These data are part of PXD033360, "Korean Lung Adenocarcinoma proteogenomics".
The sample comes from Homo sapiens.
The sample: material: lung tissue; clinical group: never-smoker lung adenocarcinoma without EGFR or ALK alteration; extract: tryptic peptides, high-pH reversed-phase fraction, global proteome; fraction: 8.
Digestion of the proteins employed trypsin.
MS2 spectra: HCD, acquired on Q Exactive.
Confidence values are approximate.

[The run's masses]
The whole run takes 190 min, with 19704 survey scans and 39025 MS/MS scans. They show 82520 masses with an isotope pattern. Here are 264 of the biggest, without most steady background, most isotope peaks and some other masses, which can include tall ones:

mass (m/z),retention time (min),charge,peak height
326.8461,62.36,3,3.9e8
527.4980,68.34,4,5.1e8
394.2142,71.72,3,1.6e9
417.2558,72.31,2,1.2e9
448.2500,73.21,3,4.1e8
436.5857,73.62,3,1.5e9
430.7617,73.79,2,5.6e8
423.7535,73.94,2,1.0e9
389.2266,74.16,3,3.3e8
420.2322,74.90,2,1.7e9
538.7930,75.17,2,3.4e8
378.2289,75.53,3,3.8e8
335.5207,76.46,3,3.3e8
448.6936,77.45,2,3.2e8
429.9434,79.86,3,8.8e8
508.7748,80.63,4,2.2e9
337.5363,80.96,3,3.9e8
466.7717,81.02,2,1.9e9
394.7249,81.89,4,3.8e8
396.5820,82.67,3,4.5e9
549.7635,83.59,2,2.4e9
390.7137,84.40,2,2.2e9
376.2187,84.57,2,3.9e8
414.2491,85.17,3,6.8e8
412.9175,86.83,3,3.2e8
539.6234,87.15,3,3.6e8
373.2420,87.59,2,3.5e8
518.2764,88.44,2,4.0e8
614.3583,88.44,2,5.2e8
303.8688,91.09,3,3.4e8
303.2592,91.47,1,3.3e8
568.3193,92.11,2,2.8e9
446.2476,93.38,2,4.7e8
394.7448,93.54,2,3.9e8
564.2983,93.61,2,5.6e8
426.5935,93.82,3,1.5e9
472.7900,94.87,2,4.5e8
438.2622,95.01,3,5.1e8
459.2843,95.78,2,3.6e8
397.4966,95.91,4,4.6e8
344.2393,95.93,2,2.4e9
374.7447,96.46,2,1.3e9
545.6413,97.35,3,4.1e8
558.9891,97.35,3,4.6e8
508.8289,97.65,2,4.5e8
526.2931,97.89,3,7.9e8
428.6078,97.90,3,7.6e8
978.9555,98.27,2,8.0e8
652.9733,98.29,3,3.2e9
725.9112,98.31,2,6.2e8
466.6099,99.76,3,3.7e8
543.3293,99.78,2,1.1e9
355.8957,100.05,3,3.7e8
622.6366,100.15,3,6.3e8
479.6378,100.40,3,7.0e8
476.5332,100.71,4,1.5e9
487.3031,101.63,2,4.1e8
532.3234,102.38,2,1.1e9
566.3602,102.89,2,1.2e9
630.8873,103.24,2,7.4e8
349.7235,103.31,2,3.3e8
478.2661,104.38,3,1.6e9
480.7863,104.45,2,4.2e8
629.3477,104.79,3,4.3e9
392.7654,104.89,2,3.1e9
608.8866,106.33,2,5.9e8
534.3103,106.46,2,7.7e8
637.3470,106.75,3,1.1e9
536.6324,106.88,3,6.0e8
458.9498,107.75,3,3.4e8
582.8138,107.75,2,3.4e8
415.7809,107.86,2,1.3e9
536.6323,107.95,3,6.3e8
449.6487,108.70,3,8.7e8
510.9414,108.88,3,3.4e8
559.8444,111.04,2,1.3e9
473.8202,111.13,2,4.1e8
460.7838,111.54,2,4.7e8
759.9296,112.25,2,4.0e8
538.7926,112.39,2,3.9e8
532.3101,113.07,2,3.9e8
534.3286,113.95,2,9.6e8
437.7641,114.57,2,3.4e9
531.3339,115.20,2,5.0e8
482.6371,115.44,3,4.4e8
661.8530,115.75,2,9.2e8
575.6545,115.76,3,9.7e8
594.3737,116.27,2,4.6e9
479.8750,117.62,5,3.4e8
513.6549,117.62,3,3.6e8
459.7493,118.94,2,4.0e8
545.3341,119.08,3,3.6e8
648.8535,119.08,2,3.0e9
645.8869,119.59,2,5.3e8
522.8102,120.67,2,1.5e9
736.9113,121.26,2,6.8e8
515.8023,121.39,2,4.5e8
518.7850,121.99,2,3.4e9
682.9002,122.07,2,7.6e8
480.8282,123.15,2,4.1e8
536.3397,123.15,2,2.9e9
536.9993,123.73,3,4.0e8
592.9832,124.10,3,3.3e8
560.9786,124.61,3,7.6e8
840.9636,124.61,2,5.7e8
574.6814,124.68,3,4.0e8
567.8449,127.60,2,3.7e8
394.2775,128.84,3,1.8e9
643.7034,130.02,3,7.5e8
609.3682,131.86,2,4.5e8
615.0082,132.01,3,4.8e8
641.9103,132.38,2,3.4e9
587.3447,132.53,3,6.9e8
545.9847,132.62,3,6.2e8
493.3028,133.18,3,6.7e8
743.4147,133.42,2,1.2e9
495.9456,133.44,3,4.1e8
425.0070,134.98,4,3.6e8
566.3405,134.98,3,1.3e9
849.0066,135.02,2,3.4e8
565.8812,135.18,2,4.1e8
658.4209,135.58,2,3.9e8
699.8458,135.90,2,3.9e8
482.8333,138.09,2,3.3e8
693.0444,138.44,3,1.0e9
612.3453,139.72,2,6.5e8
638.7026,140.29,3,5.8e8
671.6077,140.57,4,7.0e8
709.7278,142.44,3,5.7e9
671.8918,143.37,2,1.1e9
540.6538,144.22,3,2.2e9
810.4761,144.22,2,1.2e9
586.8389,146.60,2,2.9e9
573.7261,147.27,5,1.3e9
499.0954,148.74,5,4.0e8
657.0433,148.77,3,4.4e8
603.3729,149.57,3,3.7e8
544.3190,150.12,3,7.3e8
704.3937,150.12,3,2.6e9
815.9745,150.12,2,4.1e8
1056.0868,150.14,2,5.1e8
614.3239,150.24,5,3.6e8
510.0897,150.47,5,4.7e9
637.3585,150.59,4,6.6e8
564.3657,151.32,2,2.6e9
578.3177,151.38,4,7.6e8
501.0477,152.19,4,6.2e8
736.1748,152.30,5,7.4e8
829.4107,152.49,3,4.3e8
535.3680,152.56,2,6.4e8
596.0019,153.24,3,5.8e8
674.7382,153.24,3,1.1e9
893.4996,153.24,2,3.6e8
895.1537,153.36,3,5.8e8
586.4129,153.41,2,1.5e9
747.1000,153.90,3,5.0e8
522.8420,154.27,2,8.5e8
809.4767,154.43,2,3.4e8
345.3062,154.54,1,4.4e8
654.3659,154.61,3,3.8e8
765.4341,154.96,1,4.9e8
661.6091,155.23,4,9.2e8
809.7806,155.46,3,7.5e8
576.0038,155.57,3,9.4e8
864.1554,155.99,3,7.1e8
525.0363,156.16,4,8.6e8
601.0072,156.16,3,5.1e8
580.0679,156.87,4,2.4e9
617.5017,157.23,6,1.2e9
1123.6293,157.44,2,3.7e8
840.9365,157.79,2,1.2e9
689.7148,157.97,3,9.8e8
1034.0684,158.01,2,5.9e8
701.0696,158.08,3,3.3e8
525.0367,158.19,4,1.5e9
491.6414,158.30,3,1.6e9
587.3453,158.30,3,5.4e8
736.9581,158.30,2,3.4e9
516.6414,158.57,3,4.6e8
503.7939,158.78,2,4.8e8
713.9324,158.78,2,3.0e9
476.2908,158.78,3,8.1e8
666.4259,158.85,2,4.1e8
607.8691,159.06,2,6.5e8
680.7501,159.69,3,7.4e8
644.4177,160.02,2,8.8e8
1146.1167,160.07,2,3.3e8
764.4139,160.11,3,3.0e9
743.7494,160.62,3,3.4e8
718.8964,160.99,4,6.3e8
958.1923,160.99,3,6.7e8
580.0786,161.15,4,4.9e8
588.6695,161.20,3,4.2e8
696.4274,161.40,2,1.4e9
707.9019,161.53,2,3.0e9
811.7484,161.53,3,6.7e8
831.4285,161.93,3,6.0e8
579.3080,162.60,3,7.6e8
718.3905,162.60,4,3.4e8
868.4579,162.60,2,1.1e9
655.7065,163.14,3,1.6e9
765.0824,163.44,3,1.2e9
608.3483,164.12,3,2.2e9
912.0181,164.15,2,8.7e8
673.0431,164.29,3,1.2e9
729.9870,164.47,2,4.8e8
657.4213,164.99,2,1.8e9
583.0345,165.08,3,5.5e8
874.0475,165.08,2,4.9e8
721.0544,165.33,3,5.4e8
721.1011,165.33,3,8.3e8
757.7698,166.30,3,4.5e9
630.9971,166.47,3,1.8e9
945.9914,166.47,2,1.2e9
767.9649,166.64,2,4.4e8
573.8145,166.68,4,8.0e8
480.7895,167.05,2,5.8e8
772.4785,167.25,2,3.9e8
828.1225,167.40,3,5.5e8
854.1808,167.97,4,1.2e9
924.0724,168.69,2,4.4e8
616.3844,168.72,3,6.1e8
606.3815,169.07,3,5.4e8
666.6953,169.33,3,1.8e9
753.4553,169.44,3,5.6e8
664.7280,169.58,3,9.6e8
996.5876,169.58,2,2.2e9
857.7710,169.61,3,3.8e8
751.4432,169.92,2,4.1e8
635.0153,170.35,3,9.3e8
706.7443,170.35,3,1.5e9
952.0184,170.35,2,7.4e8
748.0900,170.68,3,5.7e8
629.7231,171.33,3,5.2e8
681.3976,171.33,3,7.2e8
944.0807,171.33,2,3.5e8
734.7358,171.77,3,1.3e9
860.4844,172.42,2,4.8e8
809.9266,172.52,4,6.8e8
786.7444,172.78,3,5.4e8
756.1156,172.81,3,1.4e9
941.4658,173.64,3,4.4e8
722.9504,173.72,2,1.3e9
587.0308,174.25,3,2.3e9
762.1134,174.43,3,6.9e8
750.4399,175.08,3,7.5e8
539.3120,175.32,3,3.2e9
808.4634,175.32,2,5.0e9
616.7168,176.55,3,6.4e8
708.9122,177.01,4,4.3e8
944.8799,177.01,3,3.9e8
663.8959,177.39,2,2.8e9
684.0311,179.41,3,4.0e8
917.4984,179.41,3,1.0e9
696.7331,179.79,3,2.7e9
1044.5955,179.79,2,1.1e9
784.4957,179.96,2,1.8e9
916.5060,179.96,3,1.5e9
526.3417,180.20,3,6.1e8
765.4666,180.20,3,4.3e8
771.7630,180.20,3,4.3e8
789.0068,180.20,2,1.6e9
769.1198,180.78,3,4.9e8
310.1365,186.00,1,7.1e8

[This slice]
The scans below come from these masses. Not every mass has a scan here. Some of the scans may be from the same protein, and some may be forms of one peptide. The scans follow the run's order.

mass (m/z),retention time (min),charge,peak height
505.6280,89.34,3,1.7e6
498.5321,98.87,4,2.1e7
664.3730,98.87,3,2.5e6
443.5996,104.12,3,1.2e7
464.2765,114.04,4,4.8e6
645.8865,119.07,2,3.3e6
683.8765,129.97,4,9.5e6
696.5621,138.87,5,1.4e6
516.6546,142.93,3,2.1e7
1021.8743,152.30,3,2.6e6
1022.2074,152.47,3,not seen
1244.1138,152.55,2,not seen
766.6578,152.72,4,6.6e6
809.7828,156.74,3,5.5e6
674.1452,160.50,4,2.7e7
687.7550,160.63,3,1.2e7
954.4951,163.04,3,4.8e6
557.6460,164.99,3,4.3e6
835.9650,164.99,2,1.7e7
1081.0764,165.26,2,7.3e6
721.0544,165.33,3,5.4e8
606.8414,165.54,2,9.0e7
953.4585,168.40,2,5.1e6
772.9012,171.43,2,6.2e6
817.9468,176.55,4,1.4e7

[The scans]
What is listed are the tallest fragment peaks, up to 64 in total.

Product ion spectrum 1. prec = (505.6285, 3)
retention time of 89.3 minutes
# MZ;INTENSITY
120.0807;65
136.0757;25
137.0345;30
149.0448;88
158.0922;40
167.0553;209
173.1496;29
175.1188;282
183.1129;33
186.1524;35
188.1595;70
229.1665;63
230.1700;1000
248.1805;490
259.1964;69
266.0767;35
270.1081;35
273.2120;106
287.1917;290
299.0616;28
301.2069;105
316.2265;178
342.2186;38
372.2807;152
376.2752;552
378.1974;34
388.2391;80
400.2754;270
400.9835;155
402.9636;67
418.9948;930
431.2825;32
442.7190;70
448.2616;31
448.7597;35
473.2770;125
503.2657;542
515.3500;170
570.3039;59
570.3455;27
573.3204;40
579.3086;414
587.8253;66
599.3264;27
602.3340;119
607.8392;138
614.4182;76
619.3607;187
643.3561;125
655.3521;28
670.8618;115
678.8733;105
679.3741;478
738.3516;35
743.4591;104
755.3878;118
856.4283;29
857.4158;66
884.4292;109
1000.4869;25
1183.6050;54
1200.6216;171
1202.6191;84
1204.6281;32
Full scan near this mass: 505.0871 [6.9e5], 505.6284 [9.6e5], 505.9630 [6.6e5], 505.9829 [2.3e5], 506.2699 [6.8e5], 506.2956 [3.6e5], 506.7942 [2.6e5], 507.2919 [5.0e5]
Fragment matches:
y1 +K(tmt)	376.2752
y3++ +VR	316.2265
y8++	607.8392
b1 +(tmt)-A	301.2069
b2 +S	388.2391
b3 +D	503.2657
b4 +V	602.3340
b5 +H(ox)	755.3878
b5++	378.1974
b6 +E	884.4292
b6++	442.7190
b8++ +VR	570.3039
y2-NH3	515.3500
y3-NH3	614.4182
y4-NH3	743.4591
y5-NH3++	448.7597
y8-NH3++	599.3264
a1	273.2120
cleaved tag	230.1700
Peptide candidates:
#1 (tmt)-ASDVH(ox)EVRK(tmt) (confidence 90%)
Protein: Pyruvate kinase PKM (PKM, P14618)

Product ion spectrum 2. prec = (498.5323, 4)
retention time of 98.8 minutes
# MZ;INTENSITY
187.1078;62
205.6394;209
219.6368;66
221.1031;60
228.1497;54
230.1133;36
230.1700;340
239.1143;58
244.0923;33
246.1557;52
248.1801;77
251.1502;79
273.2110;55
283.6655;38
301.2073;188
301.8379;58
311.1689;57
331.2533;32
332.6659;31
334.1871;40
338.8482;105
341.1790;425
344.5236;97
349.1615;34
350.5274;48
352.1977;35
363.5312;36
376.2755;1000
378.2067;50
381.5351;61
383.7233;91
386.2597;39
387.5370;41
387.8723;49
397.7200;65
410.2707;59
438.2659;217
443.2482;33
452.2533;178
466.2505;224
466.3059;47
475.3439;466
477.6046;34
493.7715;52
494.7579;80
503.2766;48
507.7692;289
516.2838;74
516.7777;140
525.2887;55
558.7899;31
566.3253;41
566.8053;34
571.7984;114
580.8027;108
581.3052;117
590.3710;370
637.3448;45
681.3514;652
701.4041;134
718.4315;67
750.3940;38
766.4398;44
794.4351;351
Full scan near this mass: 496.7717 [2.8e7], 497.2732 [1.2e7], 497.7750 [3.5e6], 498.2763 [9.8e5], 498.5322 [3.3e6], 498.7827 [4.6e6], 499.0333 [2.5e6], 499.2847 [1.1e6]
Fragment matches:
y1 +K(tmt)	376.2755
y2 +V	475.3439
y3 +D	590.3710
y4 +Q	718.4315
b1 +(tmt)-A	301.2073
b2 +H	438.2659
b2++	219.6368
b3 +Q	566.3253
b3++	283.6655
b4 +D	681.3514
b4++	341.1790
b5 +I	794.4351
b5++	397.7200
b6++ +H	466.2505
b6+++	311.1689
b7++ +T	516.7777
b8++ +Q	580.8027
b8+++	387.5370
b9++ +L	637.3448
y4-NH3	701.4041
b4-NH3++	332.6659
b7-H2O++	507.7692
b8-H2O++	571.7984
a1	273.2110
a2	410.2707
a5	766.4398
internal-HT-H2O	221.1031
internal-TQ	230.1133
internal-HT	239.1143
internal-QD	244.0923
internal-IH	251.1502
internal-IHT-H2O	334.1871
internal-IHT	352.1977
cleaved tag	230.1700
b8+++ 13C	387.8723
b8++ 13C	581.3052
Peptide candidates:
#1 (tmt)-AHQDIHTQLQDVK(tmt) (confidence 99%)
Protein: Golgi integral membrane protein 4 (GOLIM4, O00461)

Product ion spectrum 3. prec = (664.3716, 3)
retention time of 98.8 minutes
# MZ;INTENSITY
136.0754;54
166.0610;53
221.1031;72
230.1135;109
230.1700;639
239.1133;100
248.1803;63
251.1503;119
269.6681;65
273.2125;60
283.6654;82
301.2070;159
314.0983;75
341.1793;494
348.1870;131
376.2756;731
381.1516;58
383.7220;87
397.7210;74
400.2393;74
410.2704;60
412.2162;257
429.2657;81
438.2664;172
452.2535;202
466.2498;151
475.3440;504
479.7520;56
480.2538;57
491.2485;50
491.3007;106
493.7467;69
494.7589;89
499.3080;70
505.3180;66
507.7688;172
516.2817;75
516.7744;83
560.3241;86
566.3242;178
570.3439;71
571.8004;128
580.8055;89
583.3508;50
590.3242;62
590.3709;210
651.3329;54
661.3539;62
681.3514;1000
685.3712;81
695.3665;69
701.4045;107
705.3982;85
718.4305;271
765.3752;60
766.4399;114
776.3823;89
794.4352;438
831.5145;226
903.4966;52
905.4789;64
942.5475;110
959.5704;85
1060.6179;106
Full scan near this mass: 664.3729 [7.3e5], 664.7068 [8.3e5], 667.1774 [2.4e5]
Same neutral mass as scan 2, in a different charge state and at about the same time. The peaks in common include that scan's b5++, b6++, b7++, b8++, y1, y2, y3 and y4.
Fragment matches:
y1 +K(tmt)	376.2756
y2 +V	475.3440
y3 +D	590.3709
y4 +Q	718.4305
y5 +L	831.5145
y6 +Q	959.5704
y7 +T	1060.6179
b1 +(tmt)-A	301.2070
b2 +H	438.2664
b3 +Q	566.3242
b3++	283.6654
b4 +D	681.3514
b4++	341.1793
b5 +I	794.4352
b5++	397.7210
b6++ +H	466.2498
b7++ +T	516.7744
b8++ +Q	580.8055
y4-NH3	701.4045
y6-NH3	942.5475
b7-H2O++	507.7688
b8-H2O++	571.8004
a1	273.2125
a2	410.2704
a5	766.4399
internal-HT-H2O	221.1031
internal-TQ	230.1135
internal-HT	239.1133
internal-IH	251.1503
internal-HQD	381.1516
internal-IHTQ	480.2538
cleaved tag	230.1700
Peptide candidates:
#1 (tmt)-AHQDIHTQLQDVK(tmt) (confidence 99%)
Protein: Golgi integral membrane protein 4 (GOLIM4, O00461)

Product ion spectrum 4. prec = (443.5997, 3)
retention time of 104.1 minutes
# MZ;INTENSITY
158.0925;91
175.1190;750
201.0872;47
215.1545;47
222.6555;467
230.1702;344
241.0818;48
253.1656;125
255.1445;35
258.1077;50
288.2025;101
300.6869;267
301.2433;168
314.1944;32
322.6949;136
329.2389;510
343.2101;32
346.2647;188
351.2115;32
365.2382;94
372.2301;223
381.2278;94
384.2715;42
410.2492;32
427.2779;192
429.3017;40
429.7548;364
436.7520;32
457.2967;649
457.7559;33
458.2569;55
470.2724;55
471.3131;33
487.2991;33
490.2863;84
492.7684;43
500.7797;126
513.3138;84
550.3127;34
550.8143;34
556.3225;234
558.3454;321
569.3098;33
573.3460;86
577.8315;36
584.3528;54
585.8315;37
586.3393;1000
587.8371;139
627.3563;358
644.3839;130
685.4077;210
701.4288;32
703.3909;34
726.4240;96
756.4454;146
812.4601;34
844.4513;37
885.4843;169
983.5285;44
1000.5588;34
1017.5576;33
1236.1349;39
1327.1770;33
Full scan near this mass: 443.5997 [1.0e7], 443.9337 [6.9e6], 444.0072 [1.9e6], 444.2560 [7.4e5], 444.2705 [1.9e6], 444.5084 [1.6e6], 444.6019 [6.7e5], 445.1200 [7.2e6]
Fragment matches:
y1 +R	175.1190
y3++ +LR	222.6555
y4 +E	573.3460
y5 +A	644.3839
y5++	322.6949
y6++ +V	372.2301
y7++ +E	436.7520
y8 +Q	1000.5588
y8++	500.7797
b1 +(tmt)-V	329.2389
b2 +Q	457.2967
b3 +E	586.3393
b4 +V	685.4077
b5 +A	756.4454
b6 +E	885.4843
y1-NH3	158.0925
y2-NH3	314.1944
y3-NH3	427.2779
y4-NH3	556.3225
y5-NH3	627.3563
y6-NH3	726.4240
y8-NH3	983.5285
b3-NH3	569.3098
a1	301.2433
a2	429.3017
a3	558.3454
internal-AE	201.0872
internal-QE	258.1077
internal-AELR	470.2724
cleaved tag	230.1702
Peptide candidates:
#1 (tmt)-VQEVAELRR (confidence 99%)
Protein: CAP-Gly domain-containing linker protein 1 (CLIP1, P30622)

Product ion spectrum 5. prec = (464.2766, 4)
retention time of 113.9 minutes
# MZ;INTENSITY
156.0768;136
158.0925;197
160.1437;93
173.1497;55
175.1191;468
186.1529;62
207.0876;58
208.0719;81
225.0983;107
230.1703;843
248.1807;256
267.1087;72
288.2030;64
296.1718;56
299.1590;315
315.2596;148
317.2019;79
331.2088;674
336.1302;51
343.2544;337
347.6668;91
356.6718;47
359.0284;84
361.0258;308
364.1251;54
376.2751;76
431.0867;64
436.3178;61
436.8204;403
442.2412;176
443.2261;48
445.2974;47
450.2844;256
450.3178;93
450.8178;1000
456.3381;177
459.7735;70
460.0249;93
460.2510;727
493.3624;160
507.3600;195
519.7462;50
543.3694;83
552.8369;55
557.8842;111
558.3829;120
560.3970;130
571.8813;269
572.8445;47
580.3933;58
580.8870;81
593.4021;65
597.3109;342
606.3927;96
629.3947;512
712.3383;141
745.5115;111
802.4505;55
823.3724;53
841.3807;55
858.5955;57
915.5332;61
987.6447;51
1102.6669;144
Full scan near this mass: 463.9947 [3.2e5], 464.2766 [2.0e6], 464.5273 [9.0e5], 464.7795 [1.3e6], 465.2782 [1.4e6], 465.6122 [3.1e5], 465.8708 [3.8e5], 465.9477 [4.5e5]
Fragment matches:
y1 +R	175.1191
y3 +GV	331.2088
y4 +E	460.2510
y5 +H	597.3109
y5++	299.1590
y6 +N(deam)	712.3383
y6++	356.6718
y7 +E	841.3807
b1 +(tmt)-I	343.2544
b2 +I	456.3381
b3 +S	543.3694
b4++ +K(tmt)	450.8178
b5++ +I	507.3600
b6++ +E	571.8813
b7++ +N(deam)	629.3947
y1-NH3	158.0925
y4-H2O	442.2412
y4-NH3	443.2261
y6-H2O++	347.6668
y7-H2O	823.3724
a1	315.2596
parent-H2O++++	459.7735
parent-NH3++++	460.0249
internal-HE	267.1087
internal-SK(tmt)	445.2974
internal-ISK(tmt)	558.3829
cleaved tag	230.1703
Peptide candidates:
#1 (tmt)-IISK(tmt)IEN(deam)HEGVR (confidence 99%)
Protein: Pyruvate kinase PKM (PKM, P14618)

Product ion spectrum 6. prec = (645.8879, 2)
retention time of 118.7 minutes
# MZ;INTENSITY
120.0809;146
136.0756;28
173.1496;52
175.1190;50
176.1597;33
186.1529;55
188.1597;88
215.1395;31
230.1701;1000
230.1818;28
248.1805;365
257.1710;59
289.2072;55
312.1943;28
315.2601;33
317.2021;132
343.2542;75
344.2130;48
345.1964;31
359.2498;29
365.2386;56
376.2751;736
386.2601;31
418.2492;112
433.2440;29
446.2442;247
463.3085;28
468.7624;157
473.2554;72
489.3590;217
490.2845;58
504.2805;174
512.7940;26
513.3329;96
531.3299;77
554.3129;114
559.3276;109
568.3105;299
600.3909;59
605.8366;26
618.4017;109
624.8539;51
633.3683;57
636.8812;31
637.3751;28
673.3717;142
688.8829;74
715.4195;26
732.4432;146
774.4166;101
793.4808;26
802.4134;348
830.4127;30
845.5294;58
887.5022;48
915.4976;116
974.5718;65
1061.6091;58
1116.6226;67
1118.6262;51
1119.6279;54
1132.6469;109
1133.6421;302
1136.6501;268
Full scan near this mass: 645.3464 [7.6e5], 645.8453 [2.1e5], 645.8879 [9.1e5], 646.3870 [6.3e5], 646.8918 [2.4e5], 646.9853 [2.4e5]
Fragment matches:
y1 +K(tmt)	376.2751
y2 +I	489.3590
y3 +E	618.4017
y4 +N	732.4432
y5 +L	845.5294
y6 +E	974.5718
b1 +(tmt)-S	317.2021
b2 +E	446.2442
b3 +L	559.3276
b4 +N	673.3717
b5 +E	802.4134
b6 +I	915.4976
y1-NH3	359.2498
y3-H2O	600.3909
y4-NH3	715.4195
a1	289.2072
a2	418.2492
a3	531.3299
a5	774.4166
a6	887.5022
parent-H2O++	636.8812
parent-NH3++	637.3751
cleaved tag	230.1701
Peptide candidates:
#1 (tmt)-SELNEIK(tmt) (confidence 99%)
Protein: Peptidyl-prolyl cis-trans isomerase G (PPIG, Q13427)

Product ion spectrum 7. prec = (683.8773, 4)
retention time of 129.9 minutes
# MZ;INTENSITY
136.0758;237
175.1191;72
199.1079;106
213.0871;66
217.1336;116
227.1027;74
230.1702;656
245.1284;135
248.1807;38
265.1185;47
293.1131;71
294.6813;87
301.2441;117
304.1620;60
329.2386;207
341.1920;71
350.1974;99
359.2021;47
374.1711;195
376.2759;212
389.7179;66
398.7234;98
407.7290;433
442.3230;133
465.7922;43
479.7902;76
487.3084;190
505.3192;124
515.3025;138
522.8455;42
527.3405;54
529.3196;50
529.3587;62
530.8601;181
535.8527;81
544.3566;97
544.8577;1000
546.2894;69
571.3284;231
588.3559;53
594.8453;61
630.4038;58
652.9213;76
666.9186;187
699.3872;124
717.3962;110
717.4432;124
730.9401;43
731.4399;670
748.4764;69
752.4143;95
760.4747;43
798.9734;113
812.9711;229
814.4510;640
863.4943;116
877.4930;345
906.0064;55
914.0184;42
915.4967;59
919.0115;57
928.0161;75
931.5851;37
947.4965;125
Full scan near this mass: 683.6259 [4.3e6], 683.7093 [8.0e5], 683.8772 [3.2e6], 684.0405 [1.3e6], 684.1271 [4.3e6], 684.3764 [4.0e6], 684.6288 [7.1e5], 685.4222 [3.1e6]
Fragment matches:
y1 +K(tmt)	376.2759
y2 +E	505.3192
b1 +(tmt)-V	329.2386
b2 +L	442.3230
b3 +S	529.3587
b4 +T	630.4038
b6++ +TK(tmt)	544.8577
b8++ +PF	666.9186
b10++ +EY	812.9711
b11++ +E	877.4930
b12++ +T	928.0161
y2-H2O	487.3084
y3-CH4SO	588.3559
y4-CH4SO	717.3962
y5-CH4SO	814.4510
y6-CH4SO	915.4967
b6-H2O++	535.8527
b12-H2O++	919.0115
a1	301.2441
internal-TP	199.1079
internal-PF-CO	217.1336
internal-PE	227.1027
internal-PF	245.1284
internal-EY-CO	265.1185
internal-EY	293.1131
internal-PFE	374.1711
imm Y	136.0758
cleaved tag	230.1702
Peptide candidates:
#1 (tmt)-VLSTTK(tmt)PFEYETPEM(ox)EK(tmt) (confidence 90%)
Protein: Gamma-interferon-inducible protein 16 (IFI16, Q16666)

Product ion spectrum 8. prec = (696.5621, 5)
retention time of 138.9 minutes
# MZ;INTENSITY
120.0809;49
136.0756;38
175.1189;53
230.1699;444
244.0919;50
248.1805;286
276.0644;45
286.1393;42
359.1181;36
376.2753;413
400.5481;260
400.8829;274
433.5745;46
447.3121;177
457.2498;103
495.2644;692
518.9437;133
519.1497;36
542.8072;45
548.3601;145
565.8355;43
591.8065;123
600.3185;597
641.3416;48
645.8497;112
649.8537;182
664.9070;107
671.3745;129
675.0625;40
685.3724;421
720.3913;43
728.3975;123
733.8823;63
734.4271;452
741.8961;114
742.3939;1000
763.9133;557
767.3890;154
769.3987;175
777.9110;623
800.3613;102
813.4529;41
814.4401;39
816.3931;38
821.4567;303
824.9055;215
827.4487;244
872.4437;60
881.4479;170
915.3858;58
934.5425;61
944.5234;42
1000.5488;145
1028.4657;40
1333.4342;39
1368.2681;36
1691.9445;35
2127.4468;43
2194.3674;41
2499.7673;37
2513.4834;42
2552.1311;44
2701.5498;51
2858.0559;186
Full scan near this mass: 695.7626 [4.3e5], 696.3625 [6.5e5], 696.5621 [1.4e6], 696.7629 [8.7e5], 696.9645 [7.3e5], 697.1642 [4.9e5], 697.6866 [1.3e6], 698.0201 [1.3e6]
Fragment matches:
y1 +K(tmt)	376.2753
y2 +A	447.3121
y3 +T	548.3601
y5 +GE	734.4271
y6 +S	821.4567
y7 +L	934.5425
b8++	542.8072
b9++ +D	600.3185
b9+++	400.5481
b10++ +V	649.8537
b10+++	433.5745
b11++ +A	685.3724
b11+++	457.2498
b12++ +N	742.3939
b12+++	495.2644
b13++ +A	777.9110
b13+++	518.9437
b14++ +V	827.4487
b9-NH3++	591.8065
b10-NH3++	641.3416
b12-NH3++	733.8823
b13-NH3++	769.3987
internal-DGA	244.0919
internal-DC(cam)	276.0644
internal-DVA	286.1393
internal-DGAD	359.1181
cleaved tag	230.1699
b9+++ 13C	400.8829
Peptide candidates:
#1 (tmt)-RPTRAEGSDVANAVLDGADC(cam)IM(ox)LSGETAK(tmt) (confidence 90%)
Protein: Pyruvate kinase PKM (PKM, P14618)

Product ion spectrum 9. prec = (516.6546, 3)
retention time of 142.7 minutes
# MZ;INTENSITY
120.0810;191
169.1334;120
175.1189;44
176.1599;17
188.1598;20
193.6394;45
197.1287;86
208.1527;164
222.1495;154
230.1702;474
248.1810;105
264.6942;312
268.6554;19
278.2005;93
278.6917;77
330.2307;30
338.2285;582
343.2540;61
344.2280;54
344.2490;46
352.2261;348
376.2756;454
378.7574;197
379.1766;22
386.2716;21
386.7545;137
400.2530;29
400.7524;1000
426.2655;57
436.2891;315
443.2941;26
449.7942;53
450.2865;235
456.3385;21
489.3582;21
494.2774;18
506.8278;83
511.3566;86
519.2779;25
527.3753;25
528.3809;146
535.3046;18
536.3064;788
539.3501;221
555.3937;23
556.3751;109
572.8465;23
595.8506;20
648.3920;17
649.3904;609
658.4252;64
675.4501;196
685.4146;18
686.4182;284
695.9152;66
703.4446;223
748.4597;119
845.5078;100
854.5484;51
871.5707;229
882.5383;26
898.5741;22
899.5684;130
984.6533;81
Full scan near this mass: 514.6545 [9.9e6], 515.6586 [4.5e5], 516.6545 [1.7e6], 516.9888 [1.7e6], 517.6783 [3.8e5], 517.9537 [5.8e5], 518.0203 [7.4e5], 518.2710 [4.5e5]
Fragment matches:
y1 +K(tmt)	376.2756
y2 +C(cam)	536.3064
y2++	268.6554
y3 +L	649.3904
y4 +V	748.4597
y5 +P	845.5078
b1 +(tmt)-R	386.2716
b1++	193.6394
b2 +G	443.2941
b2++	222.1495
b3 +I	556.3751
b3++	278.6917
b4 +F	703.4446
b4++	352.2261
b5++ +P	400.7524
b6 +V	899.5684
b6++	450.2865
b7++ +L	506.8278
y2-NH3	519.2779
b2-NH3	426.2655
b3-NH3	539.3501
b4-NH3	686.4182
b6-NH3	882.5383
a3	528.3809
a4	675.4501
a6	871.5707
internal-PV-CO	169.1334
internal-PV	197.1287
imm F	120.0810
cleaved tag	230.1702
Peptide candidates:
#1 (tmt)-RGIFPVLC(cam)K(tmt) (confidence 99%)
Protein: Pyruvate kinase PKM (PKM, P14618)

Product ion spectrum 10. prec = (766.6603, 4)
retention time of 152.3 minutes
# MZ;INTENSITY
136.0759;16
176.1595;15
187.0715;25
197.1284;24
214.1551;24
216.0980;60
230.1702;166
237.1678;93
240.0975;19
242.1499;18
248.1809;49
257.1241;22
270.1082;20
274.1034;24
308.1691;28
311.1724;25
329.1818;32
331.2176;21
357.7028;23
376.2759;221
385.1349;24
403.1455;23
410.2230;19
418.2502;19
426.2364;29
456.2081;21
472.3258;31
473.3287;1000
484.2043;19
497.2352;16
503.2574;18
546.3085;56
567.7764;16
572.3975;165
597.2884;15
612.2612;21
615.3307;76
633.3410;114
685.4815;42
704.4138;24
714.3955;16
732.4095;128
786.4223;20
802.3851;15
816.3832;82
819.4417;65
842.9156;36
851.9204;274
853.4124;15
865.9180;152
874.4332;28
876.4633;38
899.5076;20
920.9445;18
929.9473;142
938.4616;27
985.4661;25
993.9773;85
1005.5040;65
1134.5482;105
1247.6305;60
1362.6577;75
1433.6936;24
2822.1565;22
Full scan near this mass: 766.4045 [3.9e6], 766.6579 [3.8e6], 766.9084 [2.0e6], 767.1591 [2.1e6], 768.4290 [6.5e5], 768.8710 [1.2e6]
Fragment matches:
y1 +K(tmt)	376.2759
y2 +P	473.3287
y2++	237.1678
y3 +V	572.3975
y4 +I	685.4815
b1 +(tmt)-T	331.2176
b2 +S	418.2502
b3 +Q	546.3085
b4 +S	633.3410
b5 +V	732.4095
b6 +S	819.4417
b7 +G	876.4633
b8 +E	1005.5040
b9 +E	1134.5482
b10 +I	1247.6305
b11 +D	1362.6577
b12 +A	1433.6936
b4-H2O	615.3307
b5-H2O	714.3955
a5	704.4138
internal-GE	187.0715
internal-VP	197.1284
internal-QL-CO	214.1551
internal-SQ	216.0980
internal-QL	242.1499
internal-QQ	257.1241
internal-SGE	274.1034
internal-QLS-H2O	311.1724
internal-QLS	329.1818
internal-SGEE	403.1455
cleaved tag	230.1702
Peptide candidates:
#1 (tmt)-TSQSVSGEEIDAM(ox)DVQQLSQIVPK(tmt) (confidence 90%)
Protein: Calcium-transporting ATPase type 2C member 1 (ATP2C1, P98194)

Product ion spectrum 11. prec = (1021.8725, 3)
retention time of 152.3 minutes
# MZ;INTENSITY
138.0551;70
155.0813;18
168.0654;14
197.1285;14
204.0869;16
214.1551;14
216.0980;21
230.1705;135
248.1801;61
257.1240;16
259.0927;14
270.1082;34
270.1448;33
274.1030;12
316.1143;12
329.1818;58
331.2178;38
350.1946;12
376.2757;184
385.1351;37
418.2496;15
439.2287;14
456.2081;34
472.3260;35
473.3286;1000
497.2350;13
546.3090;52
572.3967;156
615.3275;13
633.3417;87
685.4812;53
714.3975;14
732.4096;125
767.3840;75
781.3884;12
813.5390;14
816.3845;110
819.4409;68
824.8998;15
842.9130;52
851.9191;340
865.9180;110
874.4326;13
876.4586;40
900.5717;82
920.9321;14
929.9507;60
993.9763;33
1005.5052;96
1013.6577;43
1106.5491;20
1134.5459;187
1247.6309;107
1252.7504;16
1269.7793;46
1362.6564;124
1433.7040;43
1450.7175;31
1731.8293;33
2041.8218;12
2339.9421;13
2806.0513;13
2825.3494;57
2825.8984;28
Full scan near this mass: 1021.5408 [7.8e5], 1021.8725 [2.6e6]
The same neutral mass as scan 10, at another charge and at about the same time. Shared peaks include scan 10's b9, b10, b11, b12, y1, y2, y3 and y4.
Fragment matches:
y1 +K(tmt)	376.2757
y2 +P	473.3286
y3 +V	572.3967
y4 +I	685.4812
y5 +Q	813.5390
y6 +S	900.5717
y7 +L	1013.6577
y9 +QQ	1269.7793
b1 +(tmt)-T	331.2178
b2 +S	418.2496
b3 +Q	546.3090
b4 +S	633.3417
b5 +V	732.4096
b6 +S	819.4409
b7 +G	876.4586
b8 +E	1005.5052
b9 +E	1134.5459
b10 +I	1247.6309
b11 +D	1362.6564
b12 +A	1433.7040
y9-NH3	1252.7504
b4-H2O	615.3275
b5-H2O	714.3975
a9	1106.5491
internal-VP	197.1285
internal-SQ	216.0980
internal-QQ	257.1240
internal-EE	259.0927
internal-SGE	274.1030
internal-GEE	316.1143
internal-QLS	329.1818
cleaved tag	230.1705
Peptide candidates:
#1 (tmt)-TSQSVSGEEIDAM(ox)DVQQLSQIVPK(tmt) (confidence 99%)
Protein: Calcium-transporting ATPase type 2C member 1 (ATP2C1, P98194)

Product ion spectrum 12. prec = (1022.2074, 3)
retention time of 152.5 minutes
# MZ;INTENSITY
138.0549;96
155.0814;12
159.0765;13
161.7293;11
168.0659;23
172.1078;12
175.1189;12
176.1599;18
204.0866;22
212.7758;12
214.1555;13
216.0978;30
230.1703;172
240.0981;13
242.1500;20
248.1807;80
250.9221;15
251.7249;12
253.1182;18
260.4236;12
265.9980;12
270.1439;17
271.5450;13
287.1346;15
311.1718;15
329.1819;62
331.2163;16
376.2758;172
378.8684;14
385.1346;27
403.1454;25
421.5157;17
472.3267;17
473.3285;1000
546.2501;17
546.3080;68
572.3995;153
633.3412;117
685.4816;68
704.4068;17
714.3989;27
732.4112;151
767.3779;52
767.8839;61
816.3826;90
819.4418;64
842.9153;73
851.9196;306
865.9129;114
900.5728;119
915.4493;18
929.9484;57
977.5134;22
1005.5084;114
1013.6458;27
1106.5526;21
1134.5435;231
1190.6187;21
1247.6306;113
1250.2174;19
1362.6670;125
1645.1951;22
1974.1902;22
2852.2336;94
Fragment matches:
y1 +K(tmt)	376.2758
y2 +P	473.3285
y3 +V	572.3995
y4 +I	685.4816
y6 +SQ	900.5728
y7 +L	1013.6458
b1 +(tmt)-T	331.2163
b3 +SQ	546.3080
b4 +S	633.3412
b5 +V	732.4112
b6 +S	819.4418
b8 +GE	1005.5084
b9 +E	1134.5435
b10 +I	1247.6306
b11 +D	1362.6670
b5-H2O	714.3989
a8	977.5134
a9	1106.5526
internal-QL-CO	214.1555
internal-SQ	216.0978
internal-QL	242.1500
internal-QLS-H2O	311.1718
internal-QLS	329.1819
internal-SGEE	403.1454
cleaved tag	230.1703
Peptide candidates:
#1 (tmt)-TSQSVSGEEIDAM(ox)DVQQLSQIVPK(tmt) picked at isotope +1 (confidence 98%)
Protein: Calcium-transporting ATPase type 2C member 1 (ATP2C1, P98194)

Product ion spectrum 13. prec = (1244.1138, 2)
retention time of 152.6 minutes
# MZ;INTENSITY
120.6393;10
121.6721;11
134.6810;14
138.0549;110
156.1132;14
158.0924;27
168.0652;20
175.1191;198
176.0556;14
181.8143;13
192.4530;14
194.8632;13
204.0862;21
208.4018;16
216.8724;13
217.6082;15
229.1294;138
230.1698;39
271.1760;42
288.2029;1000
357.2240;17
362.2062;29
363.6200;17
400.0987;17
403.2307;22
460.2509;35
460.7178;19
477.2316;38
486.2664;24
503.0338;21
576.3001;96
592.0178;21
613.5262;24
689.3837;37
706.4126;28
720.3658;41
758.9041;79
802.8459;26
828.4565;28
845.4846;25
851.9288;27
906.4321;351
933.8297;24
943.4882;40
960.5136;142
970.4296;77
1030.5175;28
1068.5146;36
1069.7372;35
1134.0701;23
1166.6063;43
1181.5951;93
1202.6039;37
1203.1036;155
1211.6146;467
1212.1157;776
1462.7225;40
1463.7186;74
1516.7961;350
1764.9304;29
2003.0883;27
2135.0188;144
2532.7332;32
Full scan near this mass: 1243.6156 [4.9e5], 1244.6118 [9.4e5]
Fragment matches:
y1 +R	175.1191
y2 +L	288.2029
y3 +D	403.2307
y8	970.4296
b2 +(tmt)-C(cam)S	477.2316
b3 +V	576.3001
b4 +I	689.3837
b5 +R	845.4846
b6 +D	960.5136
b11	1516.7961
b11++	758.9041
b13++ +GE	851.9288
y1-NH3	158.0924
y2-NH3	271.1760
y4-CH4SO	486.2664
y6-CH4SO	720.3658
y8-CH4SO	906.4321
y13-CH4SO	1462.7225
b5-NH3	828.4565
b6-NH3	943.4882
b7-NH3	1030.5175
b17-CH4SO	2135.0188
a1	362.2062
parent-CH4SO++	1211.6146
cleaved tag	230.1698
parent-CH4SO++ 13C	1212.1157
y13-CH4SO 13C	1463.7186
Peptide candidates:
#1 (tmt)-C(cam)SVIRDSLLQDGEFSM(ox)DLR picked at isotope +1 (confidence 99%)
Protein: Profilin-1 (PFN1, P07737)

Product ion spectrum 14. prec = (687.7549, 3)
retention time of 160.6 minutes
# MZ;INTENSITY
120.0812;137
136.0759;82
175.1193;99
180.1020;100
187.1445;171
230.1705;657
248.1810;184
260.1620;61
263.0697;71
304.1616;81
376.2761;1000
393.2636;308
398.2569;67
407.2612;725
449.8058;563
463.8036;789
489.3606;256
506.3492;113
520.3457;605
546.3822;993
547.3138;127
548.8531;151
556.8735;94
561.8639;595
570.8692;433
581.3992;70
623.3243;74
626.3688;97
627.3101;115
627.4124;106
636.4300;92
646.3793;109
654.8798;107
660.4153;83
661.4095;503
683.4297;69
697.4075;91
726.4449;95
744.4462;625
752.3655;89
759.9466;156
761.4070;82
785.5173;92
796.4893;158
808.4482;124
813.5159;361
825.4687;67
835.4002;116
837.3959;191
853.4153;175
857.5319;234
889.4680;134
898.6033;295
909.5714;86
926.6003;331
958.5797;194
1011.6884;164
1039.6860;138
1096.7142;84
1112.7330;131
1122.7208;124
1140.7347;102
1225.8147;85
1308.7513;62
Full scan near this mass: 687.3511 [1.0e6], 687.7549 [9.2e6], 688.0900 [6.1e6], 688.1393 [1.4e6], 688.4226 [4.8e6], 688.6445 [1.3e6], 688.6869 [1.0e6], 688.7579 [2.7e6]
Fragment matches:
y1 +K(tmt)	376.2761
y2 +L	489.3606
y3 +G	546.3822
y4 +D	661.4095
y5 +M(ox)	808.4482
b5	813.5159
b5++	407.2612
b6 +L	926.6003
b6++	463.8036
b7 +L	1039.6860
b7++	520.3457
b8 +T	1140.7347
b8++	570.8692
b9++ +L	627.4124
y5-CH4SO	744.4462
y6-CH4SO	857.5319
y7-CH4SO	958.5797
b3-NH3	581.3992
b5-NH3	796.4893
b5-H2O++	398.2569
b6-NH3	909.5714
b8-H2O	1122.7208
b8-H2O++	561.8639
a5	785.5173
a6	898.6033
a7	1011.6884
a8	1112.7330
internal-M(ox)D	263.0697
cleaved tag	230.1705
Peptide candidates:
#1 (tmt)-RIVSQLLTLM(ox)DGLK(tmt) (confidence 99%)
Protein: Transitional endoplasmic reticulum ATPase (VCP, P55072)

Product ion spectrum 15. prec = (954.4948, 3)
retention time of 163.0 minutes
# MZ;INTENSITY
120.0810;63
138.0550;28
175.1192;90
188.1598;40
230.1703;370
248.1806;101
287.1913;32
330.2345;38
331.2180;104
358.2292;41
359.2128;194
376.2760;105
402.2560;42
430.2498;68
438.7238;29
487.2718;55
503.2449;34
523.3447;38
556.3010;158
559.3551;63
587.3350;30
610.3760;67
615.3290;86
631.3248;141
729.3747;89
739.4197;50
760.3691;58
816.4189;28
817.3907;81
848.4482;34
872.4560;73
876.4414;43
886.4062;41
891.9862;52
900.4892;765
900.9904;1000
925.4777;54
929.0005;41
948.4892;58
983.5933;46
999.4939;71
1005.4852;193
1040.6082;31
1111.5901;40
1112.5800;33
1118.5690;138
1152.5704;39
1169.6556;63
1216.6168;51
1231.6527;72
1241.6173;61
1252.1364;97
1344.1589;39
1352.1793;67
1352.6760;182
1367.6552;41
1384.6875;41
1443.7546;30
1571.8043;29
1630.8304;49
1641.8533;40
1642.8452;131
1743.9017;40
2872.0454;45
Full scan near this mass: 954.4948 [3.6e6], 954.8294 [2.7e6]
Fragment matches:
y1 +K(tmt)	376.2760
y2 +F	523.3447
y3 +S	610.3760
y4 +E	739.4197
y7 +RSE	1111.5901
y7++	556.3010
y10 +SAD	1384.6875
y12 +FV	1630.8304
y13 +I	1743.9017
y13++	872.4560
y14++ +I	929.0005
y19++	1216.6168
y20++ +A	1252.1364
b1 +(tmt)-E	359.2128
b2 +A	430.2498
b3 +G	487.2718
b4 +Q	615.3290
b5 +N	729.3747
b6 +F	876.4414
b7 +E	1005.4852
b8 +I	1118.5690
b9 +I	1231.6527
y10-NH3	1367.6552
a1	331.2180
a2	402.2560
a4	587.3350
a6	848.4482
parent-H2O+++	948.4892
imm F	120.0810
cleaved tag	230.1703
Peptide candidates:
#1 (tmt)-EAGQNFEIIFVSADRSEESFK(tmt) (confidence 99%)
Protein: Nucleoredoxin (NXN, Q6DKJ4)

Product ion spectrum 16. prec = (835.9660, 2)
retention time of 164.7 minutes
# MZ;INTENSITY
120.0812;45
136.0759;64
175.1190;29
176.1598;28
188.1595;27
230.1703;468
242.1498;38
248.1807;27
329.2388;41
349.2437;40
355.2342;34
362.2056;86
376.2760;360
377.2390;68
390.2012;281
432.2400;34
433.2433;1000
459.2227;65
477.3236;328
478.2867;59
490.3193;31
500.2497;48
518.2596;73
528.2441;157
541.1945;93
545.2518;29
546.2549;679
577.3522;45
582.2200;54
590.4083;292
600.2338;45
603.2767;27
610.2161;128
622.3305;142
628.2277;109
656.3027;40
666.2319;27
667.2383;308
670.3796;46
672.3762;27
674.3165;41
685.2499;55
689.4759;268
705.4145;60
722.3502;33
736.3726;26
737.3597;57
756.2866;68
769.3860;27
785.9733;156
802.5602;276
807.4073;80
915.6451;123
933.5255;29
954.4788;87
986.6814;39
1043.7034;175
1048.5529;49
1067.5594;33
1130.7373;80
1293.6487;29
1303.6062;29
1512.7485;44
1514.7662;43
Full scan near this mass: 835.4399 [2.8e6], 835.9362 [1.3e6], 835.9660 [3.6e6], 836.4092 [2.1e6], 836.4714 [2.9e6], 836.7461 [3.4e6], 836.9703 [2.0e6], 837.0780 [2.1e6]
Fragment matches:
y1 +K(tmt)	376.2760
y2 +T	477.3236
y3 +L	590.4083
y4 +V	689.4759
y5 +I	802.5602
y6 +I	915.6451
y7 +A	986.6814
y8 +G	1043.7034
y9 +S	1130.7373
b1 +(tmt)-C(cam)	390.2012
b2 +C(triox)	541.1945
b3 +S	628.2277
b4 +G	685.2499
b5 +A	756.2866
b3-H2O	610.2161
b4-H2O	667.2383
a1	362.2056
a3	600.2338
internal-GAI	242.1498
internal-GAII	355.2342
cleaved tag	230.1703
Peptide candidates:
#1 (tmt)-C(cam)C(triox)SGAIIVLTK(tmt) (confidence 90%)
Protein: Pyruvate kinase PKM (PKM, P14618)

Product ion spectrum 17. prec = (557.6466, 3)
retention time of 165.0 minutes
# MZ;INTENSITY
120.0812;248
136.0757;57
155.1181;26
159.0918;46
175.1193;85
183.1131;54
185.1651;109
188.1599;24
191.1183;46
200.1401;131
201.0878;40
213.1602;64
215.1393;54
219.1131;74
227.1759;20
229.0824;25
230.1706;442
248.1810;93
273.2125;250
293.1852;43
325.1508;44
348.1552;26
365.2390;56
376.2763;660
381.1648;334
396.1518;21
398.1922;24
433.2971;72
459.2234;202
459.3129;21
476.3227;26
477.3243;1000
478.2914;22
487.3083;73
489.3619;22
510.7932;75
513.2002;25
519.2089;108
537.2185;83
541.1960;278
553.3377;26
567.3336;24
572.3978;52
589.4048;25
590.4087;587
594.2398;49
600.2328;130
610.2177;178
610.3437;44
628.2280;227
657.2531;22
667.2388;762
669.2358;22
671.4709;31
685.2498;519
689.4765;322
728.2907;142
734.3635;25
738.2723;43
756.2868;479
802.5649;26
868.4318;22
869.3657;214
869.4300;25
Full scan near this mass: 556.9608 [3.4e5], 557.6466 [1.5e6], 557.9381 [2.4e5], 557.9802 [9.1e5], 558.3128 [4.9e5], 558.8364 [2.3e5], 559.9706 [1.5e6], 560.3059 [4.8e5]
Same neutral mass as scan 16, at another charge and at about the same time. A modification may sit on another residue here, which would move the fragments between the two sites. Recurring here: that scan's b3, b4, b5, y1, y2, y3, y4 and y5.
Fragment matches:
y1 +K(tmt)	376.2763
y2 +T	477.3243
y3 +L	590.4087
y4 +V	689.4765
y5 +I	802.5649
b1 +(tmt)-C(triox)	381.1648
b2 +C(cam)	541.1960
b3 +S	628.2280
b4 +G	685.2498
b5 +A	756.2868
b6 +I	869.3657
y2-H2O	459.3129
y3-H2O	572.3978
y4-H2O	671.4709
b3-H2O	610.2177
b4-H2O	667.2388
b5-H2O	738.2723
a2	513.2002
a3	600.2328
a4	657.2531
a5	728.2907
internal-IV-CO	185.1651
internal-IV	213.1602
internal-LT	215.1393
internal-II	227.1759
cleaved tag	230.1706
Peptide candidates:
#1 (tmt)-C(triox)C(cam)SGAIIVLTK(tmt) (confidence 90%)
Protein: Pyruvate kinase PKM (PKM, P14618)

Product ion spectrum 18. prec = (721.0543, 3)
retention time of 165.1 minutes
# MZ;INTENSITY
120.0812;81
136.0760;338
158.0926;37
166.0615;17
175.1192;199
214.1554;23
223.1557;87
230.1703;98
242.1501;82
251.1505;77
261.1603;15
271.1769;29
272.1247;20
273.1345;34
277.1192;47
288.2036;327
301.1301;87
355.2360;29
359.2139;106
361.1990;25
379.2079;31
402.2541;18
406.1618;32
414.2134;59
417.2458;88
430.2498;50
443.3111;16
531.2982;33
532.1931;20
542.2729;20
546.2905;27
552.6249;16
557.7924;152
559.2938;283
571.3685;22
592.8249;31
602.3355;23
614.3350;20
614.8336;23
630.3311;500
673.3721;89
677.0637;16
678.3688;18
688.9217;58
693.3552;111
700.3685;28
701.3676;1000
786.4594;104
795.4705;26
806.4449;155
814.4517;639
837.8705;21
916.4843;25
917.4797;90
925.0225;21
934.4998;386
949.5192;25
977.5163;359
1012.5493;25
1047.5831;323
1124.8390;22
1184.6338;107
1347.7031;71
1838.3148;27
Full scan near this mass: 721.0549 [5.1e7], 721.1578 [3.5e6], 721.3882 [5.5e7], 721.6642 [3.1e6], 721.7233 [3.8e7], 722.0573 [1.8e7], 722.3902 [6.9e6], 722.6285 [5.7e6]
Fragment matches:
y1 +R	175.1192
y2 +L	288.2036
y3 +E	417.2458
y4 +E	546.2905
y5 +F	693.3552
y6 +L	806.4449
y7 +Q	934.4998
y8 +L	1047.5831
y9 +H	1184.6338
y9++	592.8249
y10 +Y	1347.7031
b1 +(tmt)-E	359.2139
b2 +A	430.2498
b3 +E	559.2938
b4 +A	630.3311
b5 +A	701.3676
b6 +I	814.4517
b7 +Y	977.5163
b8++ +H	557.7924
b9++ +L	614.3350
b10++ +Q	678.3688
y1-NH3	158.0926
y2-NH3	271.1769
y7-H2O	916.4843
y7-NH3	917.4797
a2	402.2541
a3	531.2982
a4	602.3355
a5	673.3721
a6	786.4594
a7	949.5192
internal-LQ-CO	214.1554
internal-HL-CO	223.1557
internal-LQ	242.1501
internal-HL	251.1505
internal-LF	261.1603
internal-AEA	272.1247
internal-YH-CO	273.1345
internal-FE	277.1192
internal-YH	301.1301
internal-LQL	355.2360
internal-HLQ	379.2079
internal-FEE	406.1618
internal-IYH	414.2134
internal-YHLQ	542.2729
imm F	120.0812
imm Y	136.0760
cleaved tag	230.1703
b9++ 13C	614.8336
Peptide candidates:
#1 (tmt)-EAEAAIYHLQLFEELR (confidence 99%)
Protein: Pyruvate kinase PKM (PKM, P14618)

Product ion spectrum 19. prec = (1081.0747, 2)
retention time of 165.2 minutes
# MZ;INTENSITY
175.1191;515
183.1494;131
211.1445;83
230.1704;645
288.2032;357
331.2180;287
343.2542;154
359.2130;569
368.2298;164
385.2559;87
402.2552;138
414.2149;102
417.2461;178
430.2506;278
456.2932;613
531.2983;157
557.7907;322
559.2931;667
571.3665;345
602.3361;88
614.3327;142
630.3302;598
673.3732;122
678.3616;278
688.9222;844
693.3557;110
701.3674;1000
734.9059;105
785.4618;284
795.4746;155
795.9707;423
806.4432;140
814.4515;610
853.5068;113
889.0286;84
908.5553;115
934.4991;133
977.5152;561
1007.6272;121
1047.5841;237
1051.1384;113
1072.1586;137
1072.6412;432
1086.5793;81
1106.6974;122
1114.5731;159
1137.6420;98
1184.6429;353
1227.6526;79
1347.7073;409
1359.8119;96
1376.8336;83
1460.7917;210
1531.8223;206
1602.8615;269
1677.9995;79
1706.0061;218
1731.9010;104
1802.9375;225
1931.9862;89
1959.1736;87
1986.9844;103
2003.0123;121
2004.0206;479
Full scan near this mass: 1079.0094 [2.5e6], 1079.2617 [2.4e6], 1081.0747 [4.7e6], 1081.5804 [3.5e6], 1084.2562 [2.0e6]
Same neutral mass as scan 18, in a different charge state and at about the same time. Recurring here: scan 18's y2, y3, y5, y6, y7, y8, y9 and y10.
Fragment matches:
y1 +R	175.1191
y2 +L	288.2032
y3 +E	417.2461
y5 +FE	693.3557
y6 +L	806.4432
y7 +Q	934.4991
y8 +L	1047.5841
y9 +H	1184.6429
y10 +Y	1347.7073
y11 +I	1460.7917
y12 +A	1531.8223
y13 +A	1602.8615
y14 +E	1731.9010
y15 +A	1802.9375
b1 +(tmt)-E	359.2130
b2 +A	430.2506
b3 +E	559.2931
b4 +A	630.3302
b5 +A	701.3674
b6 +I	814.4515
b7 +Y	977.5152
b8 +H	1114.5731
b8++	557.7907
b9 +L	1227.6526
b9++	614.3327
b10++ +Q	678.3616
b11++ +L	734.9059
a1	331.2180
a2	402.2552
a3	531.2983
a4	602.3361
a5	673.3732
a8	1086.5793
internal-IYH	414.2149
cleaved tag	230.1704
Peptide candidates:
#1 (tmt)-EAEAAIYHLQLFEELR (confidence 99%)
Protein: Pyruvate kinase PKM (PKM, P14618)

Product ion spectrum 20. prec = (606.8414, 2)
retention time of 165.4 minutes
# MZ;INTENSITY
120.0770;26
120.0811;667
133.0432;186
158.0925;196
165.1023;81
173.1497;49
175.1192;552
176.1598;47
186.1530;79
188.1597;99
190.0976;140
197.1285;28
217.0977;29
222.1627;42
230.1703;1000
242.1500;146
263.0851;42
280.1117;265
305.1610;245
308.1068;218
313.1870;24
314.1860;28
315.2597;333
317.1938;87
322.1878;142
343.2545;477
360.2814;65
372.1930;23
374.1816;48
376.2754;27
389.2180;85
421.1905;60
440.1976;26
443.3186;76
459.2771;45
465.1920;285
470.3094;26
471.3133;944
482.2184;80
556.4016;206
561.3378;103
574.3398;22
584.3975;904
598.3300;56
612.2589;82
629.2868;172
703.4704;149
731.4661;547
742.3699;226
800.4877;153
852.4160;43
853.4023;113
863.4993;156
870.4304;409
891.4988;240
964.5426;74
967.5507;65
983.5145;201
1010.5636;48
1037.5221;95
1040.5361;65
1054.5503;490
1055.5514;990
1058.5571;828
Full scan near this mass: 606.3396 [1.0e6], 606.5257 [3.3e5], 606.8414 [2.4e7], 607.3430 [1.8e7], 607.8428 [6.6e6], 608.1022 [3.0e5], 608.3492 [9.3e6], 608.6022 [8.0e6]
Fragment matches:
y1 +R	175.1192
y2 +F	322.1878
y3 +C(cam)	482.2184
y4 +F	629.2868
y5 +L	742.3699
y6 +Q	870.4304
b1 +(tmt)-L	343.2545
b2 +Q	471.3133
b3 +L	584.3975
b4 +F	731.4661
b5 +C(cam)	891.4988
y1-NH3	158.0925
y2-NH3	305.1610
y3-NH3	465.1920
y4-NH3	612.2589
y6-NH3	853.4023
a1	315.2597
a2	443.3186
a3	556.4016
a4	703.4704
a5	863.4993
parent-NH3++	598.3300
internal-QL	242.1500
internal-FC(cam)-CO	280.1117
internal-FC(cam)	308.1068
internal-QLF	389.2180
internal-LFC(cam)	421.1905
imm F	120.0811
imm C(cam)	133.0432
cleaved tag	230.1703
Peptide candidates:
#1 (tmt)-LQLFC(cam)FR (confidence 99%)
Protein: Gamma-interferon-inducible protein 16 (IFI16, Q16666)

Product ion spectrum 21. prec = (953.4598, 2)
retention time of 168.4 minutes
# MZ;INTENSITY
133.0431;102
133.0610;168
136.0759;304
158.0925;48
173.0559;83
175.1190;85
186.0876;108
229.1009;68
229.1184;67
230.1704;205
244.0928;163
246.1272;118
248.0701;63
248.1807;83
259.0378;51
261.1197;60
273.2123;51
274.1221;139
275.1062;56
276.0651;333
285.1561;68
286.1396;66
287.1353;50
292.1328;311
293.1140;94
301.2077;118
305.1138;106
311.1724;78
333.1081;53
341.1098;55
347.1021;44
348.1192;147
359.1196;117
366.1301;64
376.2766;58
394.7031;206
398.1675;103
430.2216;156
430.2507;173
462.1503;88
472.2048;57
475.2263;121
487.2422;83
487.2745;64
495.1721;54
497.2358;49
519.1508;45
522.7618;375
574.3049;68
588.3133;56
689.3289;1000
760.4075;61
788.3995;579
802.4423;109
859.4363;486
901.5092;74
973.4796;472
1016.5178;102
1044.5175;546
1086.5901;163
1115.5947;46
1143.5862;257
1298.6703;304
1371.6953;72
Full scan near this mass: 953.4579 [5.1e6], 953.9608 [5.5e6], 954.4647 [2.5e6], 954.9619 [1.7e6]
Fragment matches:
y2 +C(cam)I	292.1328
b1 +(tmt)-A	301.2077
b2 +E	430.2507
b3 +G	487.2745
b4 +S	574.3049
b5 +D	689.3289
b6 +V	788.3995
b7 +A	859.4363
b8 +N	973.4796
b9 +A	1044.5175
b10 +V	1143.5862
b12 +LD	1371.6953
y2-H2O	274.1221
a1	273.2123
a6	760.4075
a9	1016.5178
a10	1115.5947
internal-AN-CO	158.0925
internal-DG	173.0559
internal-AN	186.0876
internal-LD	229.1184
internal-DGA	244.0928
internal-DC(cam)-CO	248.0701
internal-DC(cam)	276.0651
internal-VAN	285.1561
internal-DVA	286.1396
internal-ADC(cam)	347.1021
internal-DGAD	359.1196
imm C(cam)	133.0431
cleaved tag	230.1704
Peptide candidates:
#1 (tmt)-AEGSDVANAVLDGADC(cam)I (confidence 99%)
Protein: Pyruvate kinase PKM (PKM, P14618)

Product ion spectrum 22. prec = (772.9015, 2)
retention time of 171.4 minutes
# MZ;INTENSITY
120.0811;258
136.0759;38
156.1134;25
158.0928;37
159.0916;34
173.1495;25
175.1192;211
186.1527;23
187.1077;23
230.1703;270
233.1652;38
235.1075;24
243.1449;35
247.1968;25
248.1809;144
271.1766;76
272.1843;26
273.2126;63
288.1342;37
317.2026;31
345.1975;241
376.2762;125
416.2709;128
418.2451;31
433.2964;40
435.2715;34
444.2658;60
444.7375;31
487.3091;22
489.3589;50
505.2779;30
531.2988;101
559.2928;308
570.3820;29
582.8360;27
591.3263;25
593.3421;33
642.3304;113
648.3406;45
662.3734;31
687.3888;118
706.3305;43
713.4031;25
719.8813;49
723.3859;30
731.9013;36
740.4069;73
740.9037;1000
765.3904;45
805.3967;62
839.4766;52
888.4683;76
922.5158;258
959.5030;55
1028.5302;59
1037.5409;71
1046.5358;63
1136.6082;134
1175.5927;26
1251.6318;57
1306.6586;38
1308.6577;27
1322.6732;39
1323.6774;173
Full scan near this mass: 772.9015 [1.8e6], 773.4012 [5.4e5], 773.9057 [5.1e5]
Fragment matches:
y1 +R	175.1192
y3 +FI	435.2715
y5 +AS	593.3421
y6 +F	740.4069
y7 +V	839.4766
b1 +(tmt)-D	345.1975
b2 +V	444.2658
b3 +D	559.2928
b4 +M(ox)	706.3305
b5 +V	805.3967
y1-NH3	158.0928
y2-NH3	271.1766
y3-NH3	418.2451
y4-NH3	505.2779
y6-NH3	723.3859
y8-CH4SO	922.5158
y9-CH4SO	1037.5409
y10-CH4SO	1136.6082
b4-CH4SO	642.3304
b6-CH4SO	888.4683
b7-CH4SO	959.5030
b8-CH4SO	1046.5358
a1	317.2026
a2	416.2709
a3	531.2988
parent-CH4SO++	740.9037
imm F	120.0811
cleaved tag	230.1703
Peptide candidates:
#1 (tmt)-DVDM(ox)VFASFIR (confidence 99%)
Protein: Pyruvate kinase PKM (PKM, P14618)

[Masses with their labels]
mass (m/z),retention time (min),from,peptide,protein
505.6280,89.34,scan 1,(tmt)-ASDVH(ox)EVRK(tmt),PKM
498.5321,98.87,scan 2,(tmt)-AHQDIHTQLQDVK(tmt),GOLIM4
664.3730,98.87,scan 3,(tmt)-AHQDIHTQLQDVK(tmt),GOLIM4
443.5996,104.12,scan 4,(tmt)-VQEVAELRR,CLIP1
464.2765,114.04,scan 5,(tmt)-IISK(tmt)IEN(deam)HEGVR,PKM
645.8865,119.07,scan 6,(tmt)-SELNEIK(tmt),PPIG
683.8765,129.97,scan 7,(tmt)-VLSTTK(tmt)PFEYETPEM(ox)EK(tmt),IFI16
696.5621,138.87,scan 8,(tmt)-RPTRAEGSDVANAVLDGADC(cam)IM(ox)LSGETAK(tmt),PKM
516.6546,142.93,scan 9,(tmt)-RGIFPVLC(cam)K(tmt),PKM
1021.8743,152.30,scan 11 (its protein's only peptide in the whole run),(tmt)-TSQSVSGEEIDAM(ox)DVQQLSQIVPK(tmt),ATP2C1 (rests on one peptide)
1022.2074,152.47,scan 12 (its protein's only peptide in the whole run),(tmt)-TSQSVSGEEIDAM(ox)DVQQLSQIVPK(tmt) picked at isotope +1,ATP2C1 (rests on one peptide)
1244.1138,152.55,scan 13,(tmt)-C(cam)SVIRDSLLQDGEFSM(ox)DLR picked at isotope +1,PFN1
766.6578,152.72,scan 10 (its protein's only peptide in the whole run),(tmt)-TSQSVSGEEIDAM(ox)DVQQLSQIVPK(tmt),ATP2C1 (rests on one peptide)
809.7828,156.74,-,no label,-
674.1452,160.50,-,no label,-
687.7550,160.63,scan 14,(tmt)-RIVSQLLTLM(ox)DGLK(tmt),VCP
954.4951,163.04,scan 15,(tmt)-EAGQNFEIIFVSADRSEESFK(tmt),NXN
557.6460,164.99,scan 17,(tmt)-C(triox)C(cam)SGAIIVLTK(tmt),PKM
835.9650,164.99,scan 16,(tmt)-C(cam)C(triox)SGAIIVLTK(tmt),PKM
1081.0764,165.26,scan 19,(tmt)-EAEAAIYHLQLFEELR,PKM
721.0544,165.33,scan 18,(tmt)-EAEAAIYHLQLFEELR,PKM
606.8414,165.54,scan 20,(tmt)-LQLFC(cam)FR,IFI16
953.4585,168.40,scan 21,(tmt)-AEGSDVANAVLDGADC(cam)I,PKM
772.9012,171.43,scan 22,(tmt)-DVDM(ox)VFASFIR,PKM
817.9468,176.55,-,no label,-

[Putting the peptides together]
- Scans 1, 5, 8, 9, 16, 17, 18, 19, 21 and 22: 8 peptides of Pyruvate kinase PKM (PKM, P14618). These scans cover residues 236-246, 248-256, 267-278, 339-367, 384-399, 423-433 and 467-475 of its 531 residues.
- Scans 7 and 20: 2 peptides of Gamma-interferon-inducible protein 16 (IFI16, Q16666). These scans cover residues 209-225 and 362-368 of its 785 residues.